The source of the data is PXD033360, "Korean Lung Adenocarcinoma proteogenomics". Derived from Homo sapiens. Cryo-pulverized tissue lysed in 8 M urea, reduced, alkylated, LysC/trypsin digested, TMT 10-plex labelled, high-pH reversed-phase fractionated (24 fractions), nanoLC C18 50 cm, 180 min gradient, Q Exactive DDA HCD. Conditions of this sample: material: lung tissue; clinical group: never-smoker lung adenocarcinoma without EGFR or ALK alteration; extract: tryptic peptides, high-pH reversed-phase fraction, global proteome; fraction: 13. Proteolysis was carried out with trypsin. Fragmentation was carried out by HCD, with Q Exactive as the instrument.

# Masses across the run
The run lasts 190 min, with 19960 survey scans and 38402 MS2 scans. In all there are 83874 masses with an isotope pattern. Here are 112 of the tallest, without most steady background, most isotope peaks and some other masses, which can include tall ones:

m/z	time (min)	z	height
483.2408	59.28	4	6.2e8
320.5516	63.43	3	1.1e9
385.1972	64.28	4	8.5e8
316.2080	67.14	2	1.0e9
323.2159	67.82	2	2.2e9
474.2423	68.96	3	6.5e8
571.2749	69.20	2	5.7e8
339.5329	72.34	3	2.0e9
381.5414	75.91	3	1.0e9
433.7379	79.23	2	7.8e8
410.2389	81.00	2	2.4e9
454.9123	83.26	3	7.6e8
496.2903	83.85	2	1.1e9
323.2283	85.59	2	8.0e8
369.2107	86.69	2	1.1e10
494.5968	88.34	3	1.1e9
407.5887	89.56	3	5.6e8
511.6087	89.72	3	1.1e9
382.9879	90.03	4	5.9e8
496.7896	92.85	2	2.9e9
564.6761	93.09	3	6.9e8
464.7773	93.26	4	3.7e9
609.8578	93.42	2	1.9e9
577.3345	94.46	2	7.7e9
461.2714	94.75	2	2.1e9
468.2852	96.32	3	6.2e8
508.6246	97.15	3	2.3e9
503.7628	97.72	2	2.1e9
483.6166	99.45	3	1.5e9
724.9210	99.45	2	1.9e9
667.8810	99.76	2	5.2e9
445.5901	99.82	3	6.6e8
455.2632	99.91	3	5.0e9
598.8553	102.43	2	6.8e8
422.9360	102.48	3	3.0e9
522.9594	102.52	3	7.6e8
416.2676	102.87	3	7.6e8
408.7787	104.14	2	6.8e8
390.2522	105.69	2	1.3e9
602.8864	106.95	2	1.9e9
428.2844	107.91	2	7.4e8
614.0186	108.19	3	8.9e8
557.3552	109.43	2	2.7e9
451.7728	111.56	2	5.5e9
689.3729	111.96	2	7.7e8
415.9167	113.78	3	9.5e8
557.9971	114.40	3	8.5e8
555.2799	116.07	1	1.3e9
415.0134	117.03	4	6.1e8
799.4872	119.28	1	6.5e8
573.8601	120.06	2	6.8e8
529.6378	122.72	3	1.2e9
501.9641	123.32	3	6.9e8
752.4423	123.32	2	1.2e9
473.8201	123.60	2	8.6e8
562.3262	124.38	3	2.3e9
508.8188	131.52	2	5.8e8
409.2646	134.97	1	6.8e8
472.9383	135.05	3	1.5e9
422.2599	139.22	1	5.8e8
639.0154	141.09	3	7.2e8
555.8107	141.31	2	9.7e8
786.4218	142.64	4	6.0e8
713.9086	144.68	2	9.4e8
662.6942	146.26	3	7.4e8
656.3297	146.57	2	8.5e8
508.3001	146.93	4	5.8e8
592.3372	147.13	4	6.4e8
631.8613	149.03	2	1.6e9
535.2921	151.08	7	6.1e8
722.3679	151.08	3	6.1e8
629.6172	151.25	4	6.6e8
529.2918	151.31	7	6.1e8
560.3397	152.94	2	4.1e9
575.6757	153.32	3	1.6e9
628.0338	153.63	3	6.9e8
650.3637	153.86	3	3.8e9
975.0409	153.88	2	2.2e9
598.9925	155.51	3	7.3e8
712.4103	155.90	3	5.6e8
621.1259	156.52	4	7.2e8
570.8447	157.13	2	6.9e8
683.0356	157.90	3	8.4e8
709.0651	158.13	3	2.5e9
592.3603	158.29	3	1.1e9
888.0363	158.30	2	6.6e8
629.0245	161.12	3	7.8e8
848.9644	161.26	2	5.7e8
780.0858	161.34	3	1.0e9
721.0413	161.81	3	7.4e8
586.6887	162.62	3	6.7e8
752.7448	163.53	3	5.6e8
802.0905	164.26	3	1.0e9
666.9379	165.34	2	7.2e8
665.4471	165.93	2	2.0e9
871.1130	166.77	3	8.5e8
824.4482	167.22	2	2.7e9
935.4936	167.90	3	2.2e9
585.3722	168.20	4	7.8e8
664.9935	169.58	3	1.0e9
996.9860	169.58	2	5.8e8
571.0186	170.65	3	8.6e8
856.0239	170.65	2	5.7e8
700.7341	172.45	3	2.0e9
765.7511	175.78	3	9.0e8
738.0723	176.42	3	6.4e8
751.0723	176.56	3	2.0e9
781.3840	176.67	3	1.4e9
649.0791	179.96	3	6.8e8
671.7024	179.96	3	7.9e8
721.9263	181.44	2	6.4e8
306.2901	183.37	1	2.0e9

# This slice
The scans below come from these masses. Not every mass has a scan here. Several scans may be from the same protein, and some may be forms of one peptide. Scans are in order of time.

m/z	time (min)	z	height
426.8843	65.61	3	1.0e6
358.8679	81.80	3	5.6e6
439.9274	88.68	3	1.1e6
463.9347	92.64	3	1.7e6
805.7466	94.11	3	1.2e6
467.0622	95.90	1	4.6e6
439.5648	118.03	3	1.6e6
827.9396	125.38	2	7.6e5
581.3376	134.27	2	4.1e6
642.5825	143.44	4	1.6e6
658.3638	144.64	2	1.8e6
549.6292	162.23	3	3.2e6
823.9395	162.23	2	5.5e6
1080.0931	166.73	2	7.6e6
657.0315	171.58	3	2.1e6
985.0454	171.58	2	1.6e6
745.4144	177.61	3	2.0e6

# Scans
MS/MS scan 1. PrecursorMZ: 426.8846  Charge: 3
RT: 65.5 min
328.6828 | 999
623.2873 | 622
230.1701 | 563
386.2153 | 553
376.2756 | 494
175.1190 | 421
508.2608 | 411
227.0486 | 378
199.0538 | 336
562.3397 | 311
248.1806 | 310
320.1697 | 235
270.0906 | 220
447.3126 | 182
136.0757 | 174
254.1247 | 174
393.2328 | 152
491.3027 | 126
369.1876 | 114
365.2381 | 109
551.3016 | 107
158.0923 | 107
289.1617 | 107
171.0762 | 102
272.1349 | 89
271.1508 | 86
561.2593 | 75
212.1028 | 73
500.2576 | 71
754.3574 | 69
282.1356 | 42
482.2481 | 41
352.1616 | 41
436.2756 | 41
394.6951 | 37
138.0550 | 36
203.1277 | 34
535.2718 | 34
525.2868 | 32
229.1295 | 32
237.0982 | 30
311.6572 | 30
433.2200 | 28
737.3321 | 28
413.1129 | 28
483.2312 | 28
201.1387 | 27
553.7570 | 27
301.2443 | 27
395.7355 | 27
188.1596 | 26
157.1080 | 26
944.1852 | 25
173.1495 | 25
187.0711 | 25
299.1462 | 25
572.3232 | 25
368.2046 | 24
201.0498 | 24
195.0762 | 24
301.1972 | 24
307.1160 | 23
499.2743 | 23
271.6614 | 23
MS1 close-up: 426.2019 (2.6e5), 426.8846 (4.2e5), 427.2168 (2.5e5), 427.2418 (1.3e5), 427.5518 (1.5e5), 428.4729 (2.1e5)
Candidates, best first:
  (+229.16)-YDDNRPNR: 99%
Protein: FYVE, RhoGEF and PH domain-containing protein 2 (FGD2, Q7Z6J4)
Explained peaks:
328.6828 | 999 = y5++
623.2873 | 622 = b3
230.1701 | 563 = whole tag
386.2153 | 553 = y3
376.2756 | 494 = ?
175.1190 | 421 = y1
508.2608 | 411 = b2
227.0486 | 378 = ?
199.0538 | 336 = ?
562.3397 | 311 = ?
248.1806 | 310 = ?
320.1697 | 235 = y5-NH3++
270.0906 | 220 = ?
447.3126 | 182 = ?
136.0757 | 174 = imm(Y)
254.1247 | 174 = ?
393.2328 | 152 = b1
491.3027 | 126 = ?
369.1876 | 114 = y3-NH3
365.2381 | 109 = a1
551.3016 | 107 = ?
158.0923 | 107 = y1-NH3
289.1617 | 107 = y2
171.0762 | 102 = ?
272.1349 | 89 = y2-NH3
271.1508 | 86 = y2-H2O
561.2593 | 75 = ?
212.1028 | 73 = int(PN)
500.2576 | 71 = ?
754.3574 | 69 = y6-NH3
282.1356 | 42 = ?
482.2481 | 41 = int(NRPN)
352.1616 | 41 = ?
436.2756 | 41 = ?
394.6951 | 37 = ?
138.0550 | 36 = ?
203.1277 | 34 = ?
535.2718 | 34 = ?
525.2868 | 32 = y4-NH3
229.1295 | 32 = ?
237.0982 | 30 = ?
311.6572 | 30 = ?
433.2200 | 28 = ?
737.3321 | 28 = b4
413.1129 | 28 = ?
483.2312 | 28 = int(DNRP)
201.1387 | 27 = ?
553.7570 | 27 = ?
301.2443 | 27 = ?
395.7355 | 27 = ?
188.1596 | 26 = ?
157.1080 | 26 = y1-H2O
944.1852 | 25 = ?
173.1495 | 25 = ?
187.0711 | 25 = ?
299.1462 | 25 = ?
572.3232 | 25 = ?
368.2046 | 24 = y3-H2O
201.0498 | 24 = ?
195.0762 | 24 = ?
301.1972 | 24 = ?
307.1160 | 23 = ?
499.2743 | 23 = ?
271.6614 | 23 = y4++

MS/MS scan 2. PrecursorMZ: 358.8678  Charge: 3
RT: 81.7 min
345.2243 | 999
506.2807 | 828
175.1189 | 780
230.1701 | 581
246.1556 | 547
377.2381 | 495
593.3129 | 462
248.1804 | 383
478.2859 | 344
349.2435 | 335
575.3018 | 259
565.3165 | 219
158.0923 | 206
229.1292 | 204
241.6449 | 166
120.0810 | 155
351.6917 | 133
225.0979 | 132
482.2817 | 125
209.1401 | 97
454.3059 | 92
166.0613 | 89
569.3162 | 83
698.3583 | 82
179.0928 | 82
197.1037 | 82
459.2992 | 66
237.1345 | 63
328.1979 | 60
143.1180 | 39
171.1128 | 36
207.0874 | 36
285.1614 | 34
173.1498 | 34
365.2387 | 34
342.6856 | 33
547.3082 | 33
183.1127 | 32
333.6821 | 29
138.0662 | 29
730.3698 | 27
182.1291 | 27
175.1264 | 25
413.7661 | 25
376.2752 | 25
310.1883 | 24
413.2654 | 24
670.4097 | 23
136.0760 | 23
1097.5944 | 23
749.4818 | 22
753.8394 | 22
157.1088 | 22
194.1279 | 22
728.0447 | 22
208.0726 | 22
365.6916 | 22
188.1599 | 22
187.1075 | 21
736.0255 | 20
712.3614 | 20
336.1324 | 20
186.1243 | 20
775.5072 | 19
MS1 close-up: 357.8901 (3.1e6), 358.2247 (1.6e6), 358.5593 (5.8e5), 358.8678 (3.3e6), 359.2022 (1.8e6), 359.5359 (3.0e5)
Candidates, best first:
  (+229.16)-FESHVAR: 99%
Protein: Stromal cell-derived factor 1 (CXCL12, P48061)
Explained peaks:
345.2243 | 999 = y3
506.2807 | 828 = b2
175.1189 | 780 = y1
230.1701 | 581 = whole tag
246.1556 | 547 = y2
377.2381 | 495 = b1
593.3129 | 462 = b3
248.1804 | 383 = ?
478.2859 | 344 = a2
349.2435 | 335 = a1
575.3018 | 259 = b3-H2O
565.3165 | 219 = a3
158.0923 | 206 = y1-NH3
229.1292 | 204 = y2-NH3
241.6449 | 166 = y4++
120.0810 | 155 = imm(F)
351.6917 | 133 = ?
225.0979 | 132 = int(SH)
482.2817 | 125 = y4
209.1401 | 97 = int(HV-CO)
454.3059 | 92 = ?
166.0613 | 89 = ?
569.3162 | 83 = y5
698.3583 | 82 = y6
179.0928 | 82 = ?
197.1037 | 82 = int(SH-CO)
459.2992 | 66 = ?
237.1345 | 63 = int(HV)
328.1979 | 60 = y3-NH3
143.1180 | 39 = int(VA-CO)
171.1128 | 36 = int(VA)
207.0874 | 36 = int(SH-H2O)
285.1614 | 34 = y5++
173.1498 | 34 = ?
365.2387 | 34 = ?
342.6856 | 33 = ?
547.3082 | 33 = ?
183.1127 | 32 = ?
333.6821 | 29 = ?
138.0662 | 29 = ?
730.3698 | 27 = b4
182.1291 | 27 = ?
175.1264 | 25 = ?
413.7661 | 25 = ?
376.2752 | 25 = ?
310.1883 | 24 = ?
413.2654 | 24 = ?
670.4097 | 23 = ?
136.0760 | 23 = ?
1097.5944 | 23 = ?
749.4818 | 22 = ?
753.8394 | 22 = ?
157.1088 | 22 = y1-H2O
194.1279 | 22 = ?
728.0447 | 22 = ?
208.0726 | 22 = ?
365.6916 | 22 = b4++
188.1599 | 22 = ?
187.1075 | 21 = ?
736.0255 | 20 = ?
712.3614 | 20 = b4-H2O
336.1324 | 20 = ?
186.1243 | 20 = ?
775.5072 | 19 = ?

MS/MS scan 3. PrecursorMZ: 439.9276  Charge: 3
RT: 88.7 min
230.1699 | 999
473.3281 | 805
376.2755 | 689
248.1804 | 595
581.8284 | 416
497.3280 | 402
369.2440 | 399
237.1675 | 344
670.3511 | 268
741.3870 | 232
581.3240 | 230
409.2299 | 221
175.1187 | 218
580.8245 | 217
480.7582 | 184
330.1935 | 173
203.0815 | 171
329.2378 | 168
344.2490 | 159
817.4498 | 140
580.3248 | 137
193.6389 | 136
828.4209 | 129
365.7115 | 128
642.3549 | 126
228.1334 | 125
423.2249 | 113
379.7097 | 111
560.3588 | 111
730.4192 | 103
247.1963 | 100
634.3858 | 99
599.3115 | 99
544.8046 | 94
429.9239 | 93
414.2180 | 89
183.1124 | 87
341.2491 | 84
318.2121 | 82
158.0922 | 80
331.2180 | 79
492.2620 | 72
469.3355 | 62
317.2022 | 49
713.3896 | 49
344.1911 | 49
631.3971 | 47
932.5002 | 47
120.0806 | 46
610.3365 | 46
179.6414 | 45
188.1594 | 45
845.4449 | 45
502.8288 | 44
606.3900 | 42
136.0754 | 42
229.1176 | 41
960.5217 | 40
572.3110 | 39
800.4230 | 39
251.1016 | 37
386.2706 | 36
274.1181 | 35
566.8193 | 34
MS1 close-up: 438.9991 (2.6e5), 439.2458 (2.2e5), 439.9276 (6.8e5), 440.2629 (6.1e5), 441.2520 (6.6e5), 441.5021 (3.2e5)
Candidates, best first:
  (+229.16)-QVC(+57.02)IDPK(+229.16): 45%
Protein: Stromal cell-derived factor 1 (CXCL12, P48061), if the peptide is right
Explained peaks:
230.1699 | 999 = whole tag
473.3281 | 805 = y2
376.2755 | 689 = y1
248.1804 | 595 = ?
581.8284 | 416 = ?
497.3280 | 402 = ?
369.2440 | 399 = ?
237.1675 | 344 = y2++
670.3511 | 268 = ?
741.3870 | 232 = ?
581.3240 | 230 = ?
409.2299 | 221 = ?
175.1187 | 218 = ?
580.8245 | 217 = ?
480.7582 | 184 = ?
330.1935 | 173 = ?
203.0815 | 171 = ?
329.2378 | 168 = ?
344.2490 | 159 = ?
817.4498 | 140 = ?
580.3248 | 137 = ?
193.6389 | 136 = ?
828.4209 | 129 = b5-NH3
365.7115 | 128 = ?
642.3549 | 126 = ?
228.1334 | 125 = ?
423.2249 | 113 = ?
379.7097 | 111 = ?
560.3588 | 111 = ?
730.4192 | 103 = b4
247.1963 | 100 = ?
634.3858 | 99 = ?
599.3115 | 99 = b3-H2O
544.8046 | 94 = ?
429.9239 | 93 = ?
414.2180 | 89 = ?
183.1124 | 87 = ?
341.2491 | 84 = ?
318.2121 | 82 = ?
158.0922 | 80 = ?
331.2180 | 79 = ?
492.2620 | 72 = ?
469.3355 | 62 = ?
317.2022 | 49 = ?
713.3896 | 49 = b4-NH3
344.1911 | 49 = ?
631.3971 | 47 = ?
932.5002 | 47 = ?
120.0806 | 46 = ?
610.3365 | 46 = ?
179.6414 | 45 = ?
188.1594 | 45 = ?
845.4449 | 45 = b5
502.8288 | 44 = ?
606.3900 | 42 = ?
136.0754 | 42 = ?
229.1176 | 41 = ?
960.5217 | 40 = y6
572.3110 | 39 = ?
800.4230 | 39 = ?
251.1016 | 37 = ?
386.2706 | 36 = ?
274.1181 | 35 = ?
566.8193 | 34 = ?

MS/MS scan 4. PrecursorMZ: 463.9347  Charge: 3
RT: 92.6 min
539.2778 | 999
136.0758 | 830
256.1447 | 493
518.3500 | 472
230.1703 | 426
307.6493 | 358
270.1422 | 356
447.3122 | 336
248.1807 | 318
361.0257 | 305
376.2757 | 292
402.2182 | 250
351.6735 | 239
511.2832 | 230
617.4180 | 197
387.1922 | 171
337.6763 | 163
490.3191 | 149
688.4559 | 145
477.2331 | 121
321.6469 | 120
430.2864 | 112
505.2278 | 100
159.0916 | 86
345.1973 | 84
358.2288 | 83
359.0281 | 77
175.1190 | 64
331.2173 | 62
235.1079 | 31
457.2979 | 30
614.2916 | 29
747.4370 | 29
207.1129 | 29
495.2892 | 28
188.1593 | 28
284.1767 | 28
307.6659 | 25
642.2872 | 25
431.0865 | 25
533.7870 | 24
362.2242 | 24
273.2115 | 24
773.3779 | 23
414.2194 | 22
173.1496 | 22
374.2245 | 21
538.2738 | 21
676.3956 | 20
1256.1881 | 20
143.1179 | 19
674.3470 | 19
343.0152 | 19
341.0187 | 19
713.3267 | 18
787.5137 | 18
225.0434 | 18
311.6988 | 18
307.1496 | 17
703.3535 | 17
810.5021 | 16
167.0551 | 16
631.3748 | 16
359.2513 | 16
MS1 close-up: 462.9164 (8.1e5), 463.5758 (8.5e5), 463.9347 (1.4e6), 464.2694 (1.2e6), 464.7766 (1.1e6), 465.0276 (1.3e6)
Candidates, best first:
  (+229.16)-DGHYAVAAK(+229.16): 99%
Protein: Gem-associated protein 5 (GEMIN5, Q8TEQ6)
Explained peaks:
539.2778 | 999 = b3
136.0758 | 830 = imm(Y)
256.1447 | 493 = ?
518.3500 | 472 = y3
230.1703 | 426 = whole tag
307.6493 | 358 = ?
270.1422 | 356 = b3++
447.3122 | 336 = y2
248.1807 | 318 = ?
361.0257 | 305 = ?
376.2757 | 292 = y1
402.2182 | 250 = b2
351.6735 | 239 = b4++
511.2832 | 230 = a3
617.4180 | 197 = y4
387.1922 | 171 = b5++
337.6763 | 163 = ?
490.3191 | 149 = ?
688.4559 | 145 = y5
477.2331 | 121 = ?
321.6469 | 120 = ?
430.2864 | 112 = y2-NH3
505.2278 | 100 = ?
159.0916 | 86 = ?
345.1973 | 84 = b1
358.2288 | 83 = ?
359.0281 | 77 = ?
175.1190 | 64 = ?
331.2173 | 62 = ?
235.1079 | 31 = int(YA)
457.2979 | 30 = ?
614.2916 | 29 = ?
747.4370 | 29 = ?
207.1129 | 29 = int(YA-CO)
495.2892 | 28 = ?
188.1593 | 28 = ?
284.1767 | 28 = ?
307.6659 | 25 = ?
642.2872 | 25 = ?
431.0865 | 25 = ?
533.7870 | 24 = ?
362.2242 | 24 = ?
273.2115 | 24 = ?
773.3779 | 23 = b5
414.2194 | 22 = ?
173.1496 | 22 = ?
374.2245 | 21 = a2
538.2738 | 21 = ?
676.3956 | 20 = ?
1256.1881 | 20 = ?
143.1179 | 19 = ?
674.3470 | 19 = ?
343.0152 | 19 = ?
341.0187 | 19 = ?
713.3267 | 18 = ?
787.5137 | 18 = ?
225.0434 | 18 = ?
311.6988 | 18 = ?
307.1496 | 17 = ?
703.3535 | 17 = ?
810.5021 | 16 = ?
167.0551 | 16 = ?
631.3748 | 16 = ?
359.2513 | 16 = y1-NH3

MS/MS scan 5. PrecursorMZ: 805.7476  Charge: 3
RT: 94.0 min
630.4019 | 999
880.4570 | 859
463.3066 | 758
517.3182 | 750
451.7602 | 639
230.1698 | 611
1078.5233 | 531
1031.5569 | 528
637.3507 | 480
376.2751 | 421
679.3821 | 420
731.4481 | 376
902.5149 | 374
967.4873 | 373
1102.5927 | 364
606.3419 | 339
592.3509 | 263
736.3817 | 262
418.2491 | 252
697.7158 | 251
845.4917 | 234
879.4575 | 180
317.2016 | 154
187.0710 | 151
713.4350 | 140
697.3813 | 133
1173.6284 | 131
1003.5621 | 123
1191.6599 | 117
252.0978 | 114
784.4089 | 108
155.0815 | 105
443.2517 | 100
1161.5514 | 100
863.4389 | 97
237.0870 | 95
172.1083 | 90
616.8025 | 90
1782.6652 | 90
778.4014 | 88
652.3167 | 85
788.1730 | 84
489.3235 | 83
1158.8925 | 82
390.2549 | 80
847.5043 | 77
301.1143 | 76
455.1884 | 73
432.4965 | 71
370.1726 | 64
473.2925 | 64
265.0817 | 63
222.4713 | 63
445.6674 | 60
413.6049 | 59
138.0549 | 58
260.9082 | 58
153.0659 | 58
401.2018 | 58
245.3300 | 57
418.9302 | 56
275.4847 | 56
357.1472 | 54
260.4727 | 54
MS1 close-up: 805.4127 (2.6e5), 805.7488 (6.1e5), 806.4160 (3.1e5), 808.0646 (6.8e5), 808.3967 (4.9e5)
Candidates, best first:
  (+229.16)-STVLTNGEAAM(+15.99)QSSNSESK(+229.16): 90%
Protein: ATP-dependent RNA helicase DDX18 (DDX18, Q9NVP1)
Explained peaks:
630.4019 | 999 = b4
880.4570 | 859 = y6
463.3066 | 758 = y2
517.3182 | 750 = b3
451.7602 | 639 = ?
230.1698 | 611 = whole tag
1078.5233 | 531 = y8-NH3
1031.5569 | 528 = b8
637.3507 | 480 = ?
376.2751 | 421 = y1
679.3821 | 420 = y4
731.4481 | 376 = b5
902.5149 | 374 = b7
967.4873 | 373 = y7
1102.5927 | 364 = b9
606.3419 | 339 = ?
592.3509 | 263 = y3
736.3817 | 262 = ?
418.2491 | 252 = b2
697.7158 | 251 = ?
845.4917 | 234 = b6
879.4575 | 180 = ?
317.2016 | 154 = b1
187.0710 | 151 = int(GE)
713.4350 | 140 = b5-H2O
697.3813 | 133 = ?
1173.6284 | 131 = b10
1003.5621 | 123 = a8
1191.6599 | 117 = ?
252.0978 | 114 = ?
784.4089 | 108 = precursor-CH4SO+++
155.0815 | 105 = ?
443.2517 | 100 = ?
1161.5514 | 100 = ?
863.4389 | 97 = ?
237.0870 | 95 = ?
172.1083 | 90 = ?
616.8025 | 90 = ?
1782.6652 | 90 = ?
778.4014 | 88 = ?
652.3167 | 85 = ?
788.1730 | 84 = ?
489.3235 | 83 = a3
1158.8925 | 82 = ?
390.2549 | 80 = a2
847.5043 | 77 = ?
301.1143 | 76 = int(NGE)
455.1884 | 73 = ?
432.4965 | 71 = ?
370.1726 | 64 = ?
473.2925 | 64 = ?
265.0817 | 63 = ?
222.4713 | 63 = ?
445.6674 | 60 = ?
413.6049 | 59 = ?
138.0549 | 58 = ?
260.9082 | 58 = ?
153.0659 | 58 = ?
401.2018 | 58 = ?
245.3300 | 57 = ?
418.9302 | 56 = ?
275.4847 | 56 = ?
357.1472 | 54 = ?
260.4727 | 54 = ?

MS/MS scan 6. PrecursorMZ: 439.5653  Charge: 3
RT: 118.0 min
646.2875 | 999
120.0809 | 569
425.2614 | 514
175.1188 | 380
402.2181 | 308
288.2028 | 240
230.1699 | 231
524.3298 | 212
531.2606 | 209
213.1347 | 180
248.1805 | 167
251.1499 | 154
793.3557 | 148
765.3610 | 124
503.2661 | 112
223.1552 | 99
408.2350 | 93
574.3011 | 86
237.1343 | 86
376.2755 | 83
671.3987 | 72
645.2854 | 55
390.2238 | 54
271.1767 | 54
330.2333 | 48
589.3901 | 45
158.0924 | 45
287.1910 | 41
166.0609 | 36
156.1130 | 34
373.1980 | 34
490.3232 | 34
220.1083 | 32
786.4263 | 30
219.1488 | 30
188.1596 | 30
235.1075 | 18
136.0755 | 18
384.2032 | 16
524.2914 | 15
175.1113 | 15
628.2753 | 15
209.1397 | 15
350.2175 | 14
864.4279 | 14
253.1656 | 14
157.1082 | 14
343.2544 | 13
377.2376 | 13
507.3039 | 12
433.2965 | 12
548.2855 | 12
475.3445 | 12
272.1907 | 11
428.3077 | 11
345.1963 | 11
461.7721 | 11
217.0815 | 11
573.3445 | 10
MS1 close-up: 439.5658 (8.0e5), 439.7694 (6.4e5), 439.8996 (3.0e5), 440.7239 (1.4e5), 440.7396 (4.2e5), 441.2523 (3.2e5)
Candidates, best first:
  (+229.16)-GDEDFVHLR: 99%
Protein: Cystatin-B (CSTB, P04080)
Explained peaks:
646.2875 | 999 = b4
120.0809 | 569 = imm(F)
425.2614 | 514 = y3
175.1188 | 380 = y1
402.2181 | 308 = b2
288.2028 | 240 = y2
230.1699 | 231 = whole tag
524.3298 | 212 = y4
531.2606 | 209 = b3
213.1347 | 180 = y3++
248.1805 | 167 = ?
251.1499 | 154 = int(HL)
793.3557 | 148 = b5
765.3610 | 124 = a5
503.2661 | 112 = a3
223.1552 | 99 = int(HL-CO)
408.2350 | 93 = y3-NH3
574.3011 | 86 = ?
237.1343 | 86 = int(VH)
376.2755 | 83 = ?
671.3987 | 72 = y5
645.2854 | 55 = ?
390.2238 | 54 = ?
271.1767 | 54 = y2-NH3
330.2333 | 48 = ?
589.3901 | 45 = ?
158.0924 | 45 = y1-NH3
287.1910 | 41 = b1
166.0609 | 36 = ?
156.1130 | 34 = ?
373.1980 | 34 = ?
490.3232 | 34 = ?
220.1083 | 32 = ?
786.4263 | 30 = y6
219.1488 | 30 = ?
188.1596 | 30 = ?
235.1075 | 18 = ?
136.0755 | 18 = ?
384.2032 | 16 = b2-H2O
524.2914 | 15 = ?
175.1113 | 15 = ?
628.2753 | 15 = b4-H2O
209.1397 | 15 = int(VH-CO)
350.2175 | 14 = int(VHL)
864.4279 | 14 = ?
253.1656 | 14 = ?
157.1082 | 14 = y1-H2O
343.2544 | 13 = ?
377.2376 | 13 = ?
507.3039 | 12 = y4-NH3
433.2965 | 12 = ?
548.2855 | 12 = ?
475.3445 | 12 = ?
272.1907 | 11 = ?
428.3077 | 11 = ?
345.1963 | 11 = ?
461.7721 | 11 = ?
217.0815 | 11 = ?
573.3445 | 10 = ?

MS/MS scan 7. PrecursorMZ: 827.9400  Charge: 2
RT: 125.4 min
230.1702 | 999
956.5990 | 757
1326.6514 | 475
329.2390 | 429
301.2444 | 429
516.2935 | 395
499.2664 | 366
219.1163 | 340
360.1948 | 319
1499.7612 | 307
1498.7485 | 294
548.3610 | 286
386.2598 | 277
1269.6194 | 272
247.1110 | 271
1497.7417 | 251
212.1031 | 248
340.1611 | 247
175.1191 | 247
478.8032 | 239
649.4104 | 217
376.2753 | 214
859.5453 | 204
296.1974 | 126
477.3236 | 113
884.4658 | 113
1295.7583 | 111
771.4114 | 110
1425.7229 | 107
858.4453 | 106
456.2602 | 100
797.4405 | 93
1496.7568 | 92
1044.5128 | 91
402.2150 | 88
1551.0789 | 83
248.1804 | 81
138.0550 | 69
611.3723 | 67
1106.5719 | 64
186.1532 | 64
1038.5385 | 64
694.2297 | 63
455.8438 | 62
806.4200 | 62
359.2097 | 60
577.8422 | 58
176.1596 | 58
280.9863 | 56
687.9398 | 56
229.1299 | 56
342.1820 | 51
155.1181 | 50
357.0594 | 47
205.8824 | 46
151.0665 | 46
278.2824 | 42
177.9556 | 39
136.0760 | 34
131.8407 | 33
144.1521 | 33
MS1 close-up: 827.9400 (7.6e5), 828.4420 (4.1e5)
Candidates, best first:
  (+229.16)-VGPGAGESPGTPPFR: 99%
Protein: Gem-associated protein 5 (GEMIN5, Q8TEQ6)
Explained peaks:
230.1702 | 999 = whole tag
956.5990 | 757 = ?
1326.6514 | 475 = y14
329.2390 | 429 = b1
301.2444 | 429 = a1
516.2935 | 395 = y4
499.2664 | 366 = y4-NH3
219.1163 | 340 = ?
360.1948 | 319 = ?
1499.7612 | 307 = ?
1498.7485 | 294 = ?
548.3610 | 286 = ?
386.2598 | 277 = b2
1269.6194 | 272 = y13
247.1110 | 271 = ?
1497.7417 | 251 = ?
212.1031 | 248 = int(GPG)
340.1611 | 247 = ?
175.1191 | 247 = y1
478.8032 | 239 = ?
649.4104 | 217 = ?
376.2753 | 214 = ?
859.5453 | 204 = ?
296.1974 | 126 = ?
477.3236 | 113 = ?
884.4658 | 113 = b8
1295.7583 | 111 = ?
771.4114 | 110 = y7
1425.7229 | 107 = ?
858.4453 | 106 = y8
456.2602 | 100 = ?
797.4405 | 93 = b7
1496.7568 | 92 = ?
1044.5128 | 91 = y10
402.2150 | 88 = y3-NH3
1551.0789 | 83 = ?
248.1804 | 81 = ?
138.0550 | 69 = ?
611.3723 | 67 = b5
1106.5719 | 64 = ?
186.1532 | 64 = ?
1038.5385 | 64 = b10
694.2297 | 63 = ?
455.8438 | 62 = ?
806.4200 | 62 = ?
359.2097 | 60 = ?
577.8422 | 58 = ?
176.1596 | 58 = ?
280.9863 | 56 = ?
687.9398 | 56 = ?
229.1299 | 56 = ?
342.1820 | 51 = int(PPF)
155.1181 | 50 = ?
357.0594 | 47 = ?
205.8824 | 46 = ?
151.0665 | 46 = ?
278.2824 | 42 = ?
177.9556 | 39 = ?
136.0760 | 34 = ?
131.8407 | 33 = ?
144.1521 | 33 = ?

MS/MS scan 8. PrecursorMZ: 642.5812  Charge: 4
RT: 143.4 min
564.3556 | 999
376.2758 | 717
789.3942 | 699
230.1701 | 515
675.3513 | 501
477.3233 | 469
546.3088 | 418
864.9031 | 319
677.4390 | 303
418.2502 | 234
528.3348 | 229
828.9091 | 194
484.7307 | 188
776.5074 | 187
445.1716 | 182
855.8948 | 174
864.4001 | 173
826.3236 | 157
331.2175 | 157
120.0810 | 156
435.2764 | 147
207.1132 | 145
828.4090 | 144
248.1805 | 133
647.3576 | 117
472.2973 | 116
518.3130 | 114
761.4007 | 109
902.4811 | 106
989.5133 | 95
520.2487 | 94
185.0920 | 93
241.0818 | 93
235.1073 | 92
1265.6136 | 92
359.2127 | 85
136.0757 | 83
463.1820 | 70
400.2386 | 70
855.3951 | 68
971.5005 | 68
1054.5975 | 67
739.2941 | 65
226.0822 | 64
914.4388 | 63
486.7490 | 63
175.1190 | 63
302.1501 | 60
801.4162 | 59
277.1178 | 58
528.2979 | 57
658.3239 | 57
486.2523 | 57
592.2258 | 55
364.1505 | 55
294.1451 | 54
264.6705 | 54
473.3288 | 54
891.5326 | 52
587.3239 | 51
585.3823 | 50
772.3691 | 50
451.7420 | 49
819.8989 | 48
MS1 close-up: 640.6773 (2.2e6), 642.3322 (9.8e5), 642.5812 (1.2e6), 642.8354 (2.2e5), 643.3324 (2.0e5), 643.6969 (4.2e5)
Candidates, best first:
  (+229.16)-TSQENISFETM(+15.99)YDVLSTK(+229.16): 99%
Protein: Acid ceramidase (ASAH1, Q13510)
Explained peaks:
564.3556 | 999 = y3
376.2758 | 717 = y1
789.3942 | 699 = b5
230.1701 | 515 = whole tag
675.3513 | 501 = b4
477.3233 | 469 = y2
546.3088 | 418 = b3
864.9031 | 319 = ?
677.4390 | 303 = y4
418.2502 | 234 = b2
528.3348 | 229 = ?
828.9091 | 194 = ?
484.7307 | 188 = ?
776.5074 | 187 = y5
445.1716 | 182 = ?
855.8948 | 174 = ?
864.4001 | 173 = ?
826.3236 | 157 = ?
331.2175 | 157 = b1
120.0810 | 156 = imm(F)
435.2764 | 147 = ?
207.1132 | 145 = int(SF-CO)
828.4090 | 144 = ?
248.1805 | 133 = ?
647.3576 | 117 = a4
472.2973 | 116 = ?
518.3130 | 114 = a3
761.4007 | 109 = a5
902.4811 | 106 = b6
989.5133 | 95 = b7
520.2487 | 94 = ?
185.0920 | 93 = ?
241.0818 | 93 = ?
235.1073 | 92 = int(SF)
1265.6136 | 92 = b9
359.2127 | 85 = ?
136.0757 | 83 = imm(Y)
463.1820 | 70 = ?
400.2386 | 70 = b2-H2O
855.3951 | 68 = ?
971.5005 | 68 = b7-H2O
1054.5975 | 67 = y7
739.2941 | 65 = ?
226.0822 | 64 = ?
914.4388 | 63 = ?
486.7490 | 63 = ?
175.1190 | 63 = ?
302.1501 | 60 = ?
801.4162 | 59 = ?
277.1178 | 58 = int(FE)
528.2979 | 57 = b3-H2O
658.3239 | 57 = b4-NH3
486.2523 | 57 = ?
592.2258 | 55 = ?
364.1505 | 55 = int(SFE)
294.1451 | 54 = ?
264.6705 | 54 = ?
473.3288 | 54 = ?
891.5326 | 52 = y6
587.3239 | 51 = ?
585.3823 | 50 = ?
772.3691 | 50 = b5-NH3
451.7420 | 49 = ?
819.8989 | 48 = ?

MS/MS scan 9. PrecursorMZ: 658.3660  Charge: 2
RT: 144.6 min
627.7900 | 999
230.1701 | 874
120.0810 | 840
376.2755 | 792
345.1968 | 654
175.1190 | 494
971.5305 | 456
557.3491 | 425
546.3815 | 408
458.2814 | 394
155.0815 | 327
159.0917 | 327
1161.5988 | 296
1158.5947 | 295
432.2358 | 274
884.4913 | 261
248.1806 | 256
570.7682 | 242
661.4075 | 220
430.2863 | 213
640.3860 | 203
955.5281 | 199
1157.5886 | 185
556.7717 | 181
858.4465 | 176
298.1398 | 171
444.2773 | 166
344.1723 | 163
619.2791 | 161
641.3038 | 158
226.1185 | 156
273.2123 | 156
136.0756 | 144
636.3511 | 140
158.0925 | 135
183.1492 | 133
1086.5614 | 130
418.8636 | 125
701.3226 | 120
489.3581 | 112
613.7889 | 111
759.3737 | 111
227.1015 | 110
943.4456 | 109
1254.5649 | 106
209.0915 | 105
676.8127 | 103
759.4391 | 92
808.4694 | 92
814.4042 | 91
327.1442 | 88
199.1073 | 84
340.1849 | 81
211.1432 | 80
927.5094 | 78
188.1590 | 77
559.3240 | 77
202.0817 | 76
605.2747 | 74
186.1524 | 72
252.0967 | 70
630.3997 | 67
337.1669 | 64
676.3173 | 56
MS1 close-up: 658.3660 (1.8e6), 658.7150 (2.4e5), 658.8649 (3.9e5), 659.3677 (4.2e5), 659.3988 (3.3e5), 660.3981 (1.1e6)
Candidates, best first:
  (+229.16)-DIVTPEAWR: 99%
Protein: AT-rich interactive domain-containing protein 1B (ARID1B, Q8NFD5)
Explained peaks:
627.7900 | 999 = ?
230.1701 | 874 = whole tag
120.0810 | 840 = ?
376.2755 | 792 = ?
345.1968 | 654 = b1
175.1190 | 494 = y1
971.5305 | 456 = y8
557.3491 | 425 = b3
546.3815 | 408 = ?
458.2814 | 394 = b2
155.0815 | 327 = ?
159.0917 | 327 = imm(W)
1161.5988 | 296 = ?
1158.5947 | 295 = ?
432.2358 | 274 = y3
884.4913 | 261 = b6
248.1806 | 256 = ?
570.7682 | 242 = ?
661.4075 | 220 = ?
430.2863 | 213 = a2
640.3860 | 203 = b4-H2O
955.5281 | 199 = b7
1157.5886 | 185 = ?
556.7717 | 181 = ?
858.4465 | 176 = y7
298.1398 | 171 = int(PEA)
444.2773 | 166 = ?
344.1723 | 163 = y2-NH3
619.2791 | 161 = ?
641.3038 | 158 = y5-NH3
226.1185 | 156 = ?
273.2123 | 156 = ?
136.0756 | 144 = ?
636.3511 | 140 = ?
158.0925 | 135 = y1-NH3
183.1492 | 133 = ?
1086.5614 | 130 = ?
418.8636 | 125 = ?
701.3226 | 120 = ?
489.3581 | 112 = ?
613.7889 | 111 = ?
759.3737 | 111 = y6
227.1015 | 110 = ?
943.4456 | 109 = ?
1254.5649 | 106 = ?
209.0915 | 105 = ?
676.8127 | 103 = ?
759.4391 | 92 = ?
808.4694 | 92 = ?
814.4042 | 91 = ?
327.1442 | 88 = ?
199.1073 | 84 = ?
340.1849 | 81 = ?
211.1432 | 80 = ?
927.5094 | 78 = ?
188.1590 | 77 = ?
559.3240 | 77 = ?
202.0817 | 76 = ?
605.2747 | 74 = ?
186.1524 | 72 = ?
252.0967 | 70 = ?
630.3997 | 67 = ?
337.1669 | 64 = ?
676.3173 | 56 = ?

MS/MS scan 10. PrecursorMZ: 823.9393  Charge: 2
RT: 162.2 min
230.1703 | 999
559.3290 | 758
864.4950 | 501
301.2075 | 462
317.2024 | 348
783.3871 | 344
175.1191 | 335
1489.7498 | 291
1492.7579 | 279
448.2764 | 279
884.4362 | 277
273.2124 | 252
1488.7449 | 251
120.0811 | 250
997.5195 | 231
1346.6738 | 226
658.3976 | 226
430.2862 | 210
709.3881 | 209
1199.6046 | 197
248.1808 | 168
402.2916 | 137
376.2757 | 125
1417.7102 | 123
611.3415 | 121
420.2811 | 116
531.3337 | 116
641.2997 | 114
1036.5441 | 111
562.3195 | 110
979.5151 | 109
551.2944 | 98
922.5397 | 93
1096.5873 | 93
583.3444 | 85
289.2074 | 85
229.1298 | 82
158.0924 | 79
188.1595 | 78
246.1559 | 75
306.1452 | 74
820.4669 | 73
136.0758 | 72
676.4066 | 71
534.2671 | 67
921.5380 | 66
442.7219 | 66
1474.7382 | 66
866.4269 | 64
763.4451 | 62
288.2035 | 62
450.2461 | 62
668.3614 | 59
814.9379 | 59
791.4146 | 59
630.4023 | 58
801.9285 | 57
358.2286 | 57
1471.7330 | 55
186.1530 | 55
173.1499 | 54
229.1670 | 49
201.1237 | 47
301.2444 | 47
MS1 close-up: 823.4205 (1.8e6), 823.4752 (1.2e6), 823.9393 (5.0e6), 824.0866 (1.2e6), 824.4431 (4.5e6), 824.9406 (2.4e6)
Candidates, best first:
  (+229.16)-AFYGDTLVTGFAR: 99%
Protein: Methylcrotonoyl-CoA carboxylase beta chain, mitochondrial (MCCC2, Q9HCC0)
Explained peaks:
230.1703 | 999 = whole tag
559.3290 | 758 = ?
864.4950 | 501 = y8
301.2075 | 462 = b1
317.2024 | 348 = ?
783.3871 | 344 = b5
175.1191 | 335 = y1
1489.7498 | 291 = ?
1492.7579 | 279 = ?
448.2764 | 279 = b2
884.4362 | 277 = b6
273.2124 | 252 = a1
1488.7449 | 251 = ?
120.0811 | 250 = imm(F)
997.5195 | 231 = b7
1346.6738 | 226 = y12
658.3976 | 226 = ?
430.2862 | 210 = ?
709.3881 | 209 = ?
1199.6046 | 197 = y11
248.1808 | 168 = ?
402.2916 | 137 = ?
376.2757 | 125 = ?
1417.7102 | 123 = ?
611.3415 | 121 = b3
420.2811 | 116 = a2
531.3337 | 116 = ?
641.2997 | 114 = ?
1036.5441 | 111 = y10
562.3195 | 110 = ?
979.5151 | 109 = y9
551.2944 | 98 = y5
922.5397 | 93 = ?
1096.5873 | 93 = b8
583.3444 | 85 = a3
289.2074 | 85 = ?
229.1298 | 82 = y2-NH3
158.0924 | 79 = y1-NH3
188.1595 | 78 = ?
246.1559 | 75 = y2
306.1452 | 74 = int(TGF)
820.4669 | 73 = ?
136.0758 | 72 = imm(Y)
676.4066 | 71 = ?
534.2671 | 67 = y5-NH3
921.5380 | 66 = ?
442.7219 | 66 = ?
1474.7382 | 66 = ?
866.4269 | 64 = b6-H2O
763.4451 | 62 = y7
288.2035 | 62 = ?
450.2461 | 62 = y4
668.3614 | 59 = b4
814.9379 | 59 = precursor-H2O++
791.4146 | 59 = ?
630.4023 | 58 = ?
801.9285 | 57 = ?
358.2286 | 57 = ?
1471.7330 | 55 = ?
186.1530 | 55 = ?
173.1499 | 54 = ?
229.1670 | 49 = ?
201.1237 | 47 = int(VT)
301.2444 | 47 = ?

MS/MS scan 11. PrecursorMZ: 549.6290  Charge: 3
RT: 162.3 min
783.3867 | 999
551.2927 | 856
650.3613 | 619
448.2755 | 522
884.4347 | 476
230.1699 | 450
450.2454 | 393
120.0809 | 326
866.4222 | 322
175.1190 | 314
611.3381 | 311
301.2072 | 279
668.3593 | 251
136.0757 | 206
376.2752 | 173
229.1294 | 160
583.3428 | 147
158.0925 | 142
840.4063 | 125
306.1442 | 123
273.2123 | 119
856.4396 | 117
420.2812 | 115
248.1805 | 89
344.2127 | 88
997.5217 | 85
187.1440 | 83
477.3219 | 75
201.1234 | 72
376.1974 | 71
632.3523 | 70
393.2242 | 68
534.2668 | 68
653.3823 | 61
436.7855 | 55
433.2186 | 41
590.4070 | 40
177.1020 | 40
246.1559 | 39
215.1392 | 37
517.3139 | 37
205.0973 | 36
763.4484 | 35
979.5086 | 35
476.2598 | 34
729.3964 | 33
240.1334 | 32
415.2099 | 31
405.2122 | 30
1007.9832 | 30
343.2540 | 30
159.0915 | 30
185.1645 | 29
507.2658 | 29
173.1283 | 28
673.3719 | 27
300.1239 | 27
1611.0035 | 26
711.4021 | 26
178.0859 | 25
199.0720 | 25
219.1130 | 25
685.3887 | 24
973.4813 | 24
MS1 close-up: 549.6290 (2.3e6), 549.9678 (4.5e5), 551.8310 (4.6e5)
Same neutral mass as scan 10, in a different charge state and at about the same time. Shared peaks include that scan's b5, b6, b7, y1, y2, y4, y5 and y7.
Candidates, best first:
  (+229.16)-AFYGDTLVTGFAR: 99%
Protein: Methylcrotonoyl-CoA carboxylase beta chain, mitochondrial (MCCC2, Q9HCC0)
Explained peaks:
783.3867 | 999 = b5
551.2927 | 856 = y5
650.3613 | 619 = y6
448.2755 | 522 = b2
884.4347 | 476 = b6
230.1699 | 450 = whole tag
450.2454 | 393 = y4
120.0809 | 326 = imm(F)
866.4222 | 322 = b6-H2O
175.1190 | 314 = y1
611.3381 | 311 = b3
301.2072 | 279 = b1
668.3593 | 251 = b4
136.0757 | 206 = imm(Y)
376.2752 | 173 = ?
229.1294 | 160 = y2-NH3
583.3428 | 147 = a3
158.0925 | 142 = y1-NH3
840.4063 | 125 = ?
306.1442 | 123 = int(TGF)
273.2123 | 119 = a1
856.4396 | 117 = a6
420.2812 | 115 = a2
248.1805 | 89 = ?
344.2127 | 88 = ?
997.5217 | 85 = b7
187.1440 | 83 = int(TL-CO)
477.3219 | 75 = ?
201.1234 | 72 = int(VT)
376.1974 | 71 = y3-NH3
632.3523 | 70 = y6-H2O
393.2242 | 68 = y3
534.2668 | 68 = y5-NH3
653.3823 | 61 = ?
436.7855 | 55 = ?
433.2186 | 41 = y4-NH3
590.4070 | 40 = ?
177.1020 | 40 = int(GF-CO)
246.1559 | 39 = y2
215.1392 | 37 = int(TL)
517.3139 | 37 = ?
205.0973 | 36 = int(GF)
763.4484 | 35 = y7
979.5086 | 35 = ?
476.2598 | 34 = ?
729.3964 | 33 = ?
240.1334 | 32 = ?
415.2099 | 31 = ?
405.2122 | 30 = int(VTGF)
1007.9832 | 30 = ?
343.2540 | 30 = ?
159.0915 | 30 = ?
185.1645 | 29 = ?
507.2658 | 29 = ?
173.1283 | 28 = int(VT-CO)
673.3719 | 27 = ?
300.1239 | 27 = ?
1611.0035 | 26 = ?
711.4021 | 26 = ?
178.0859 | 25 = ?
199.0720 | 25 = ?
219.1130 | 25 = int(FA)
685.3887 | 24 = ?
973.4813 | 24 = ?

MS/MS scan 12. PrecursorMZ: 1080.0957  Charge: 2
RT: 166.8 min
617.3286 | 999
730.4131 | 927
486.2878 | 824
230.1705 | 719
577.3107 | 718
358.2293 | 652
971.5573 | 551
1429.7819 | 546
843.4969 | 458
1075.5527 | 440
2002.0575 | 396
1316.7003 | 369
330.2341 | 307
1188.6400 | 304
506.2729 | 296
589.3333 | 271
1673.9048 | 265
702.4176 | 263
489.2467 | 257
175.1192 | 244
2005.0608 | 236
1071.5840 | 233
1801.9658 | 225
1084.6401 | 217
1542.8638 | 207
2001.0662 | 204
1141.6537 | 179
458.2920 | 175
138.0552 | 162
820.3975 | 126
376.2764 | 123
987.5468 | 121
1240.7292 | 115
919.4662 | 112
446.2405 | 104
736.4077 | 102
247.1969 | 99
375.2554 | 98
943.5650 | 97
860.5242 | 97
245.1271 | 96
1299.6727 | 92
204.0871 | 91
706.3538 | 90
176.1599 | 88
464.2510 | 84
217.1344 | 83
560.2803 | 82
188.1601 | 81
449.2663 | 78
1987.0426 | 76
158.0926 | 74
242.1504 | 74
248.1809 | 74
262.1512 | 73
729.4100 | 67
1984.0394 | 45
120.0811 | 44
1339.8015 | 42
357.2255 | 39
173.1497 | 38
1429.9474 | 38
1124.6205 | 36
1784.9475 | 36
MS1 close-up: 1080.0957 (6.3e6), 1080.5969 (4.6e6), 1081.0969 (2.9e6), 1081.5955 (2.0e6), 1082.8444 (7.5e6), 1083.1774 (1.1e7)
Candidates, best first:
  (+229.16)-QQMILQIGVVNEAPFSR: 99%
Protein: Desmocollin-2 (DSC2, Q02487)
Explained peaks:
617.3286 | 999 = b3
730.4131 | 927 = b4
486.2878 | 824 = b2
230.1705 | 719 = whole tag
577.3107 | 718 = y5
358.2293 | 652 = b1
971.5573 | 551 = b6
1429.7819 | 546 = y13
843.4969 | 458 = b5
1075.5527 | 440 = y10
2002.0575 | 396 = ?
1316.7003 | 369 = y12
330.2341 | 307 = a1
1188.6400 | 304 = y11
506.2729 | 296 = y4
589.3333 | 271 = a3
1673.9048 | 265 = y15
702.4176 | 263 = a4
489.2467 | 257 = y4-NH3
175.1192 | 244 = y1
2005.0608 | 236 = ?
1071.5840 | 233 = precursor-NH3++
1801.9658 | 225 = y16
1084.6401 | 217 = b7
1542.8638 | 207 = y14
2001.0662 | 204 = ?
1141.6537 | 179 = b8
458.2920 | 175 = a2
138.0552 | 162 = ?
820.3975 | 126 = y7
376.2764 | 123 = ?
987.5468 | 121 = ?
1240.7292 | 115 = b9
919.4662 | 112 = y8
446.2405 | 104 = ?
736.4077 | 102 = ?
247.1969 | 99 = ?
375.2554 | 98 = ?
943.5650 | 97 = a6
860.5242 | 97 = ?
245.1271 | 96 = y2-NH3
1299.6727 | 92 = y12-NH3
204.0871 | 91 = ?
706.3538 | 90 = y6
176.1599 | 88 = ?
464.2510 | 84 = ?
217.1344 | 83 = ?
560.2803 | 82 = y5-NH3
188.1601 | 81 = ?
449.2663 | 78 = ?
1987.0426 | 76 = ?
158.0926 | 74 = y1-NH3
242.1504 | 74 = int(LQ)
248.1809 | 74 = ?
262.1512 | 73 = y2
729.4100 | 67 = ?
1984.0394 | 45 = ?
120.0811 | 44 = imm(F)
1339.8015 | 42 = b10
357.2255 | 39 = ?
173.1497 | 38 = ?
1429.9474 | 38 = ?
1124.6205 | 36 = ?
1784.9475 | 36 = y16-NH3

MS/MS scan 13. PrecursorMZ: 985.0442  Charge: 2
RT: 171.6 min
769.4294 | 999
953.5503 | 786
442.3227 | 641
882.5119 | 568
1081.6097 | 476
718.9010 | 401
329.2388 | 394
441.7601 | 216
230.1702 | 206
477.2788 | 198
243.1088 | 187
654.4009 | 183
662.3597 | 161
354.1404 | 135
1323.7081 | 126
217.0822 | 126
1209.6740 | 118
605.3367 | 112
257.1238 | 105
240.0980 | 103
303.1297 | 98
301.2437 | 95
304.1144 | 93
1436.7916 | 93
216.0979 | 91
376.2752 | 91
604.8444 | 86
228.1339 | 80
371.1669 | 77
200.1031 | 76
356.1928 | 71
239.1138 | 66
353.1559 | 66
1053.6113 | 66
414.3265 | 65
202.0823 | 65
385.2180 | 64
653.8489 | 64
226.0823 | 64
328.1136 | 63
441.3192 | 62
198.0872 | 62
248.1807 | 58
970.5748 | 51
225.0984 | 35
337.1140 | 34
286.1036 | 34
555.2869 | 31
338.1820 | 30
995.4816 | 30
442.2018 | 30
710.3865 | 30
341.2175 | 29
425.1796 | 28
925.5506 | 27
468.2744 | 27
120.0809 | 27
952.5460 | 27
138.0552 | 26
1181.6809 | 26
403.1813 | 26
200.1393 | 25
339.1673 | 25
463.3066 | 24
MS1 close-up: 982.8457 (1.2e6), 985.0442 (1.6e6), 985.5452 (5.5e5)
Candidates, best first:
  (+229.16)-VIPDDLAQQNLIVSNT: 99%
Protein: Desmocollin-2 (DSC2, Q02487)
Explained peaks:
769.4294 | 999 = b5
953.5503 | 786 = b7
442.3227 | 641 = b2
882.5119 | 568 = b6
1081.6097 | 476 = b8
718.9010 | 401 = ?
329.2388 | 394 = b1
441.7601 | 216 = ?
230.1702 | 206 = whole tag
477.2788 | 198 = ?
243.1088 | 187 = int(QN)
654.4009 | 183 = b4
662.3597 | 161 = ?
354.1404 | 135 = ?
1323.7081 | 126 = b10
217.0822 | 126 = y2-NH3
1209.6740 | 118 = b9
605.3367 | 112 = ?
257.1238 | 105 = int(QQ)
240.0980 | 103 = ?
303.1297 | 98 = y3-H2O
301.2437 | 95 = a1
304.1144 | 93 = y3-NH3
1436.7916 | 93 = b11
216.0979 | 91 = y2-H2O
376.2752 | 91 = ?
604.8444 | 86 = ?
228.1339 | 80 = int(NL)
371.1669 | 77 = int(QQN)
200.1031 | 76 = int(AQ)
356.1928 | 71 = int(QNL)
239.1138 | 66 = ?
353.1559 | 66 = ?
1053.6113 | 66 = a8
414.3265 | 65 = a2
202.0823 | 65 = int(SN)
385.2180 | 64 = ?
653.8489 | 64 = ?
226.0823 | 64 = ?
328.1136 | 63 = int(PDD)
441.3192 | 62 = ?
198.0872 | 62 = ?
248.1807 | 58 = ?
970.5748 | 51 = ?
225.0984 | 35 = ?
337.1140 | 34 = ?
286.1036 | 34 = ?
555.2869 | 31 = ?
338.1820 | 30 = ?
995.4816 | 30 = ?
442.2018 | 30 = int(AQQN)
710.3865 | 30 = ?
341.2175 | 29 = int(NLI)
425.1796 | 28 = ?
925.5506 | 27 = a7
468.2744 | 27 = ?
120.0809 | 27 = ?
952.5460 | 27 = ?
138.0552 | 26 = ?
1181.6809 | 26 = ?
403.1813 | 26 = y4-NH3
200.1393 | 25 = int(NL-CO)
339.1673 | 25 = ?
463.3066 | 24 = ?

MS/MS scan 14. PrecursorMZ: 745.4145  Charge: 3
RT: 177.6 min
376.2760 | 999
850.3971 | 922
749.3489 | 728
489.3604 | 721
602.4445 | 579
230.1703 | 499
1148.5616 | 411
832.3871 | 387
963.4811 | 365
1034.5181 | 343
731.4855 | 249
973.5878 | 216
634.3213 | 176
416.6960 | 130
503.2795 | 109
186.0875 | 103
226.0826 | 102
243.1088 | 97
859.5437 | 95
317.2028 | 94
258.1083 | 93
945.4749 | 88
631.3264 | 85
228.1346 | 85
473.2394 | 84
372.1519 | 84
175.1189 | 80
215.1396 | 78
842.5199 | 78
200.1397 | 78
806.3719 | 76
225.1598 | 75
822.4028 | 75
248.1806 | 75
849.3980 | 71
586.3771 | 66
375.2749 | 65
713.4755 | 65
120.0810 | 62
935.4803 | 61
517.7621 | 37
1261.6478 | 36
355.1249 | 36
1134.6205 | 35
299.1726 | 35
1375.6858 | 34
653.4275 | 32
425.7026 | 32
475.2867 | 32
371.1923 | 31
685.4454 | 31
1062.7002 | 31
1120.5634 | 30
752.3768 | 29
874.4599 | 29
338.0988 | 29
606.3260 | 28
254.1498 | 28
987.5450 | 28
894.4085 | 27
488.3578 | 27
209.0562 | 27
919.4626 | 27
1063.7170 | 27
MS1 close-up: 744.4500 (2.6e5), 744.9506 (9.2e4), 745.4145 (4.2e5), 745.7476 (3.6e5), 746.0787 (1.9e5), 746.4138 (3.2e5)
Candidates, best first:
  (+229.16)-SWMDTIANINQELIK(+229.16): 99%
Protein: F-box only protein 38 (FBXO38, Q6PIJ6)
Explained peaks:
376.2760 | 999 = y1
850.3971 | 922 = b5
749.3489 | 728 = b4
489.3604 | 721 = y2
602.4445 | 579 = y3
230.1703 | 499 = whole tag
1148.5616 | 411 = b8
832.3871 | 387 = b5-H2O
963.4811 | 365 = b6
1034.5181 | 343 = b7
731.4855 | 249 = y4
973.5878 | 216 = y6
634.3213 | 176 = b3
416.6960 | 130 = ?
503.2795 | 109 = b2
186.0875 | 103 = int(AN)
226.0826 | 102 = ?
243.1088 | 97 = int(NQ)
859.5437 | 95 = y5
317.2028 | 94 = b1
258.1083 | 93 = int(QE)
945.4749 | 88 = b6-H2O
631.3264 | 85 = ?
228.1346 | 85 = int(NI)
473.2394 | 84 = ?
372.1519 | 84 = int(NQE)
175.1189 | 80 = ?
215.1396 | 78 = int(TI)
842.5199 | 78 = y5-NH3
200.1397 | 78 = int(NI-CO)
806.3719 | 76 = ?
225.1598 | 75 = ?
822.4028 | 75 = a5
248.1806 | 75 = ?
849.3980 | 71 = ?
586.3771 | 66 = ?
375.2749 | 65 = ?
713.4755 | 65 = y4-H2O
120.0810 | 62 = ?
935.4803 | 61 = a6
517.7621 | 37 = ?
1261.6478 | 36 = b9
355.1249 | 36 = ?
1134.6205 | 35 = ?
299.1726 | 35 = int(IAN)
1375.6858 | 34 = b10
653.4275 | 32 = ?
425.7026 | 32 = ?
475.2867 | 32 = a2
371.1923 | 31 = int(QEL)
685.4454 | 31 = ?
1062.7002 | 31 = ?
1120.5634 | 30 = a8
752.3768 | 29 = ?
874.4599 | 29 = ?
338.0988 | 29 = ?
606.3260 | 28 = a3
254.1498 | 28 = ?
987.5450 | 28 = ?
894.4085 | 27 = ?
488.3578 | 27 = ?
209.0562 | 27 = ?
919.4626 | 27 = ?
1063.7170 | 27 = ?

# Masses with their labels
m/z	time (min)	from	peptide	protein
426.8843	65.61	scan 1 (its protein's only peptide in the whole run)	(+229.16)-YDDNRPNR	FGD2 (rests on one peptide)
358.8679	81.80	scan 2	(+229.16)-FESHVAR	CXCL12
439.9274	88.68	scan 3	(+229.16)-QVC(+57.02)IDPK(+229.16) (only a guess)	CXCL12, if the peptide is right
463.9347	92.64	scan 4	(+229.16)-DGHYAVAAK(+229.16)	GEMIN5
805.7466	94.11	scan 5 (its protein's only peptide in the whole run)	(+229.16)-STVLTNGEAAM(+15.99)QSSNSESK(+229.16)	DDX18 (rests on one peptide)
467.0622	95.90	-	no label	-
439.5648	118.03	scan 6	(+229.16)-GDEDFVHLR	CSTB
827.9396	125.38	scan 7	(+229.16)-VGPGAGESPGTPPFR	GEMIN5
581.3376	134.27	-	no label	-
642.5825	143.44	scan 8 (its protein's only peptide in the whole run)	(+229.16)-TSQENISFETM(+15.99)YDVLSTK(+229.16)	ASAH1 (rests on one peptide)
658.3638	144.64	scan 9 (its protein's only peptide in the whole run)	(+229.16)-DIVTPEAWR	ARID1B (rests on one peptide)
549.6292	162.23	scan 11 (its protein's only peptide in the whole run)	(+229.16)-AFYGDTLVTGFAR	MCCC2 (rests on one peptide)
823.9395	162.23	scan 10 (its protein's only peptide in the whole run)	(+229.16)-AFYGDTLVTGFAR	MCCC2 (rests on one peptide)
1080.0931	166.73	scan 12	(+229.16)-QQMILQIGVVNEAPFSR	DSC2
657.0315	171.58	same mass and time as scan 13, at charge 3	(+229.16)-VIPDDLAQQNLIVSNT	DSC2
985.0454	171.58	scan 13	(+229.16)-VIPDDLAQQNLIVSNT	DSC2
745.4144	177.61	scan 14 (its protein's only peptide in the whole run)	(+229.16)-SWMDTIANINQELIK(+229.16)	FBXO38 (rests on one peptide)

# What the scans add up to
- Scans 4 and 7: 2 peptides of Gem-associated protein 5 (GEMIN5, Q8TEQ6). These scans cover residues 41-55 and 1036-1044 of its 1508 residues.
- Scans 12 and 13: 2 peptides of Desmocollin-2 (DSC2, Q02487). These scans cover residues 429-445 and 727-742 of its 901 residues.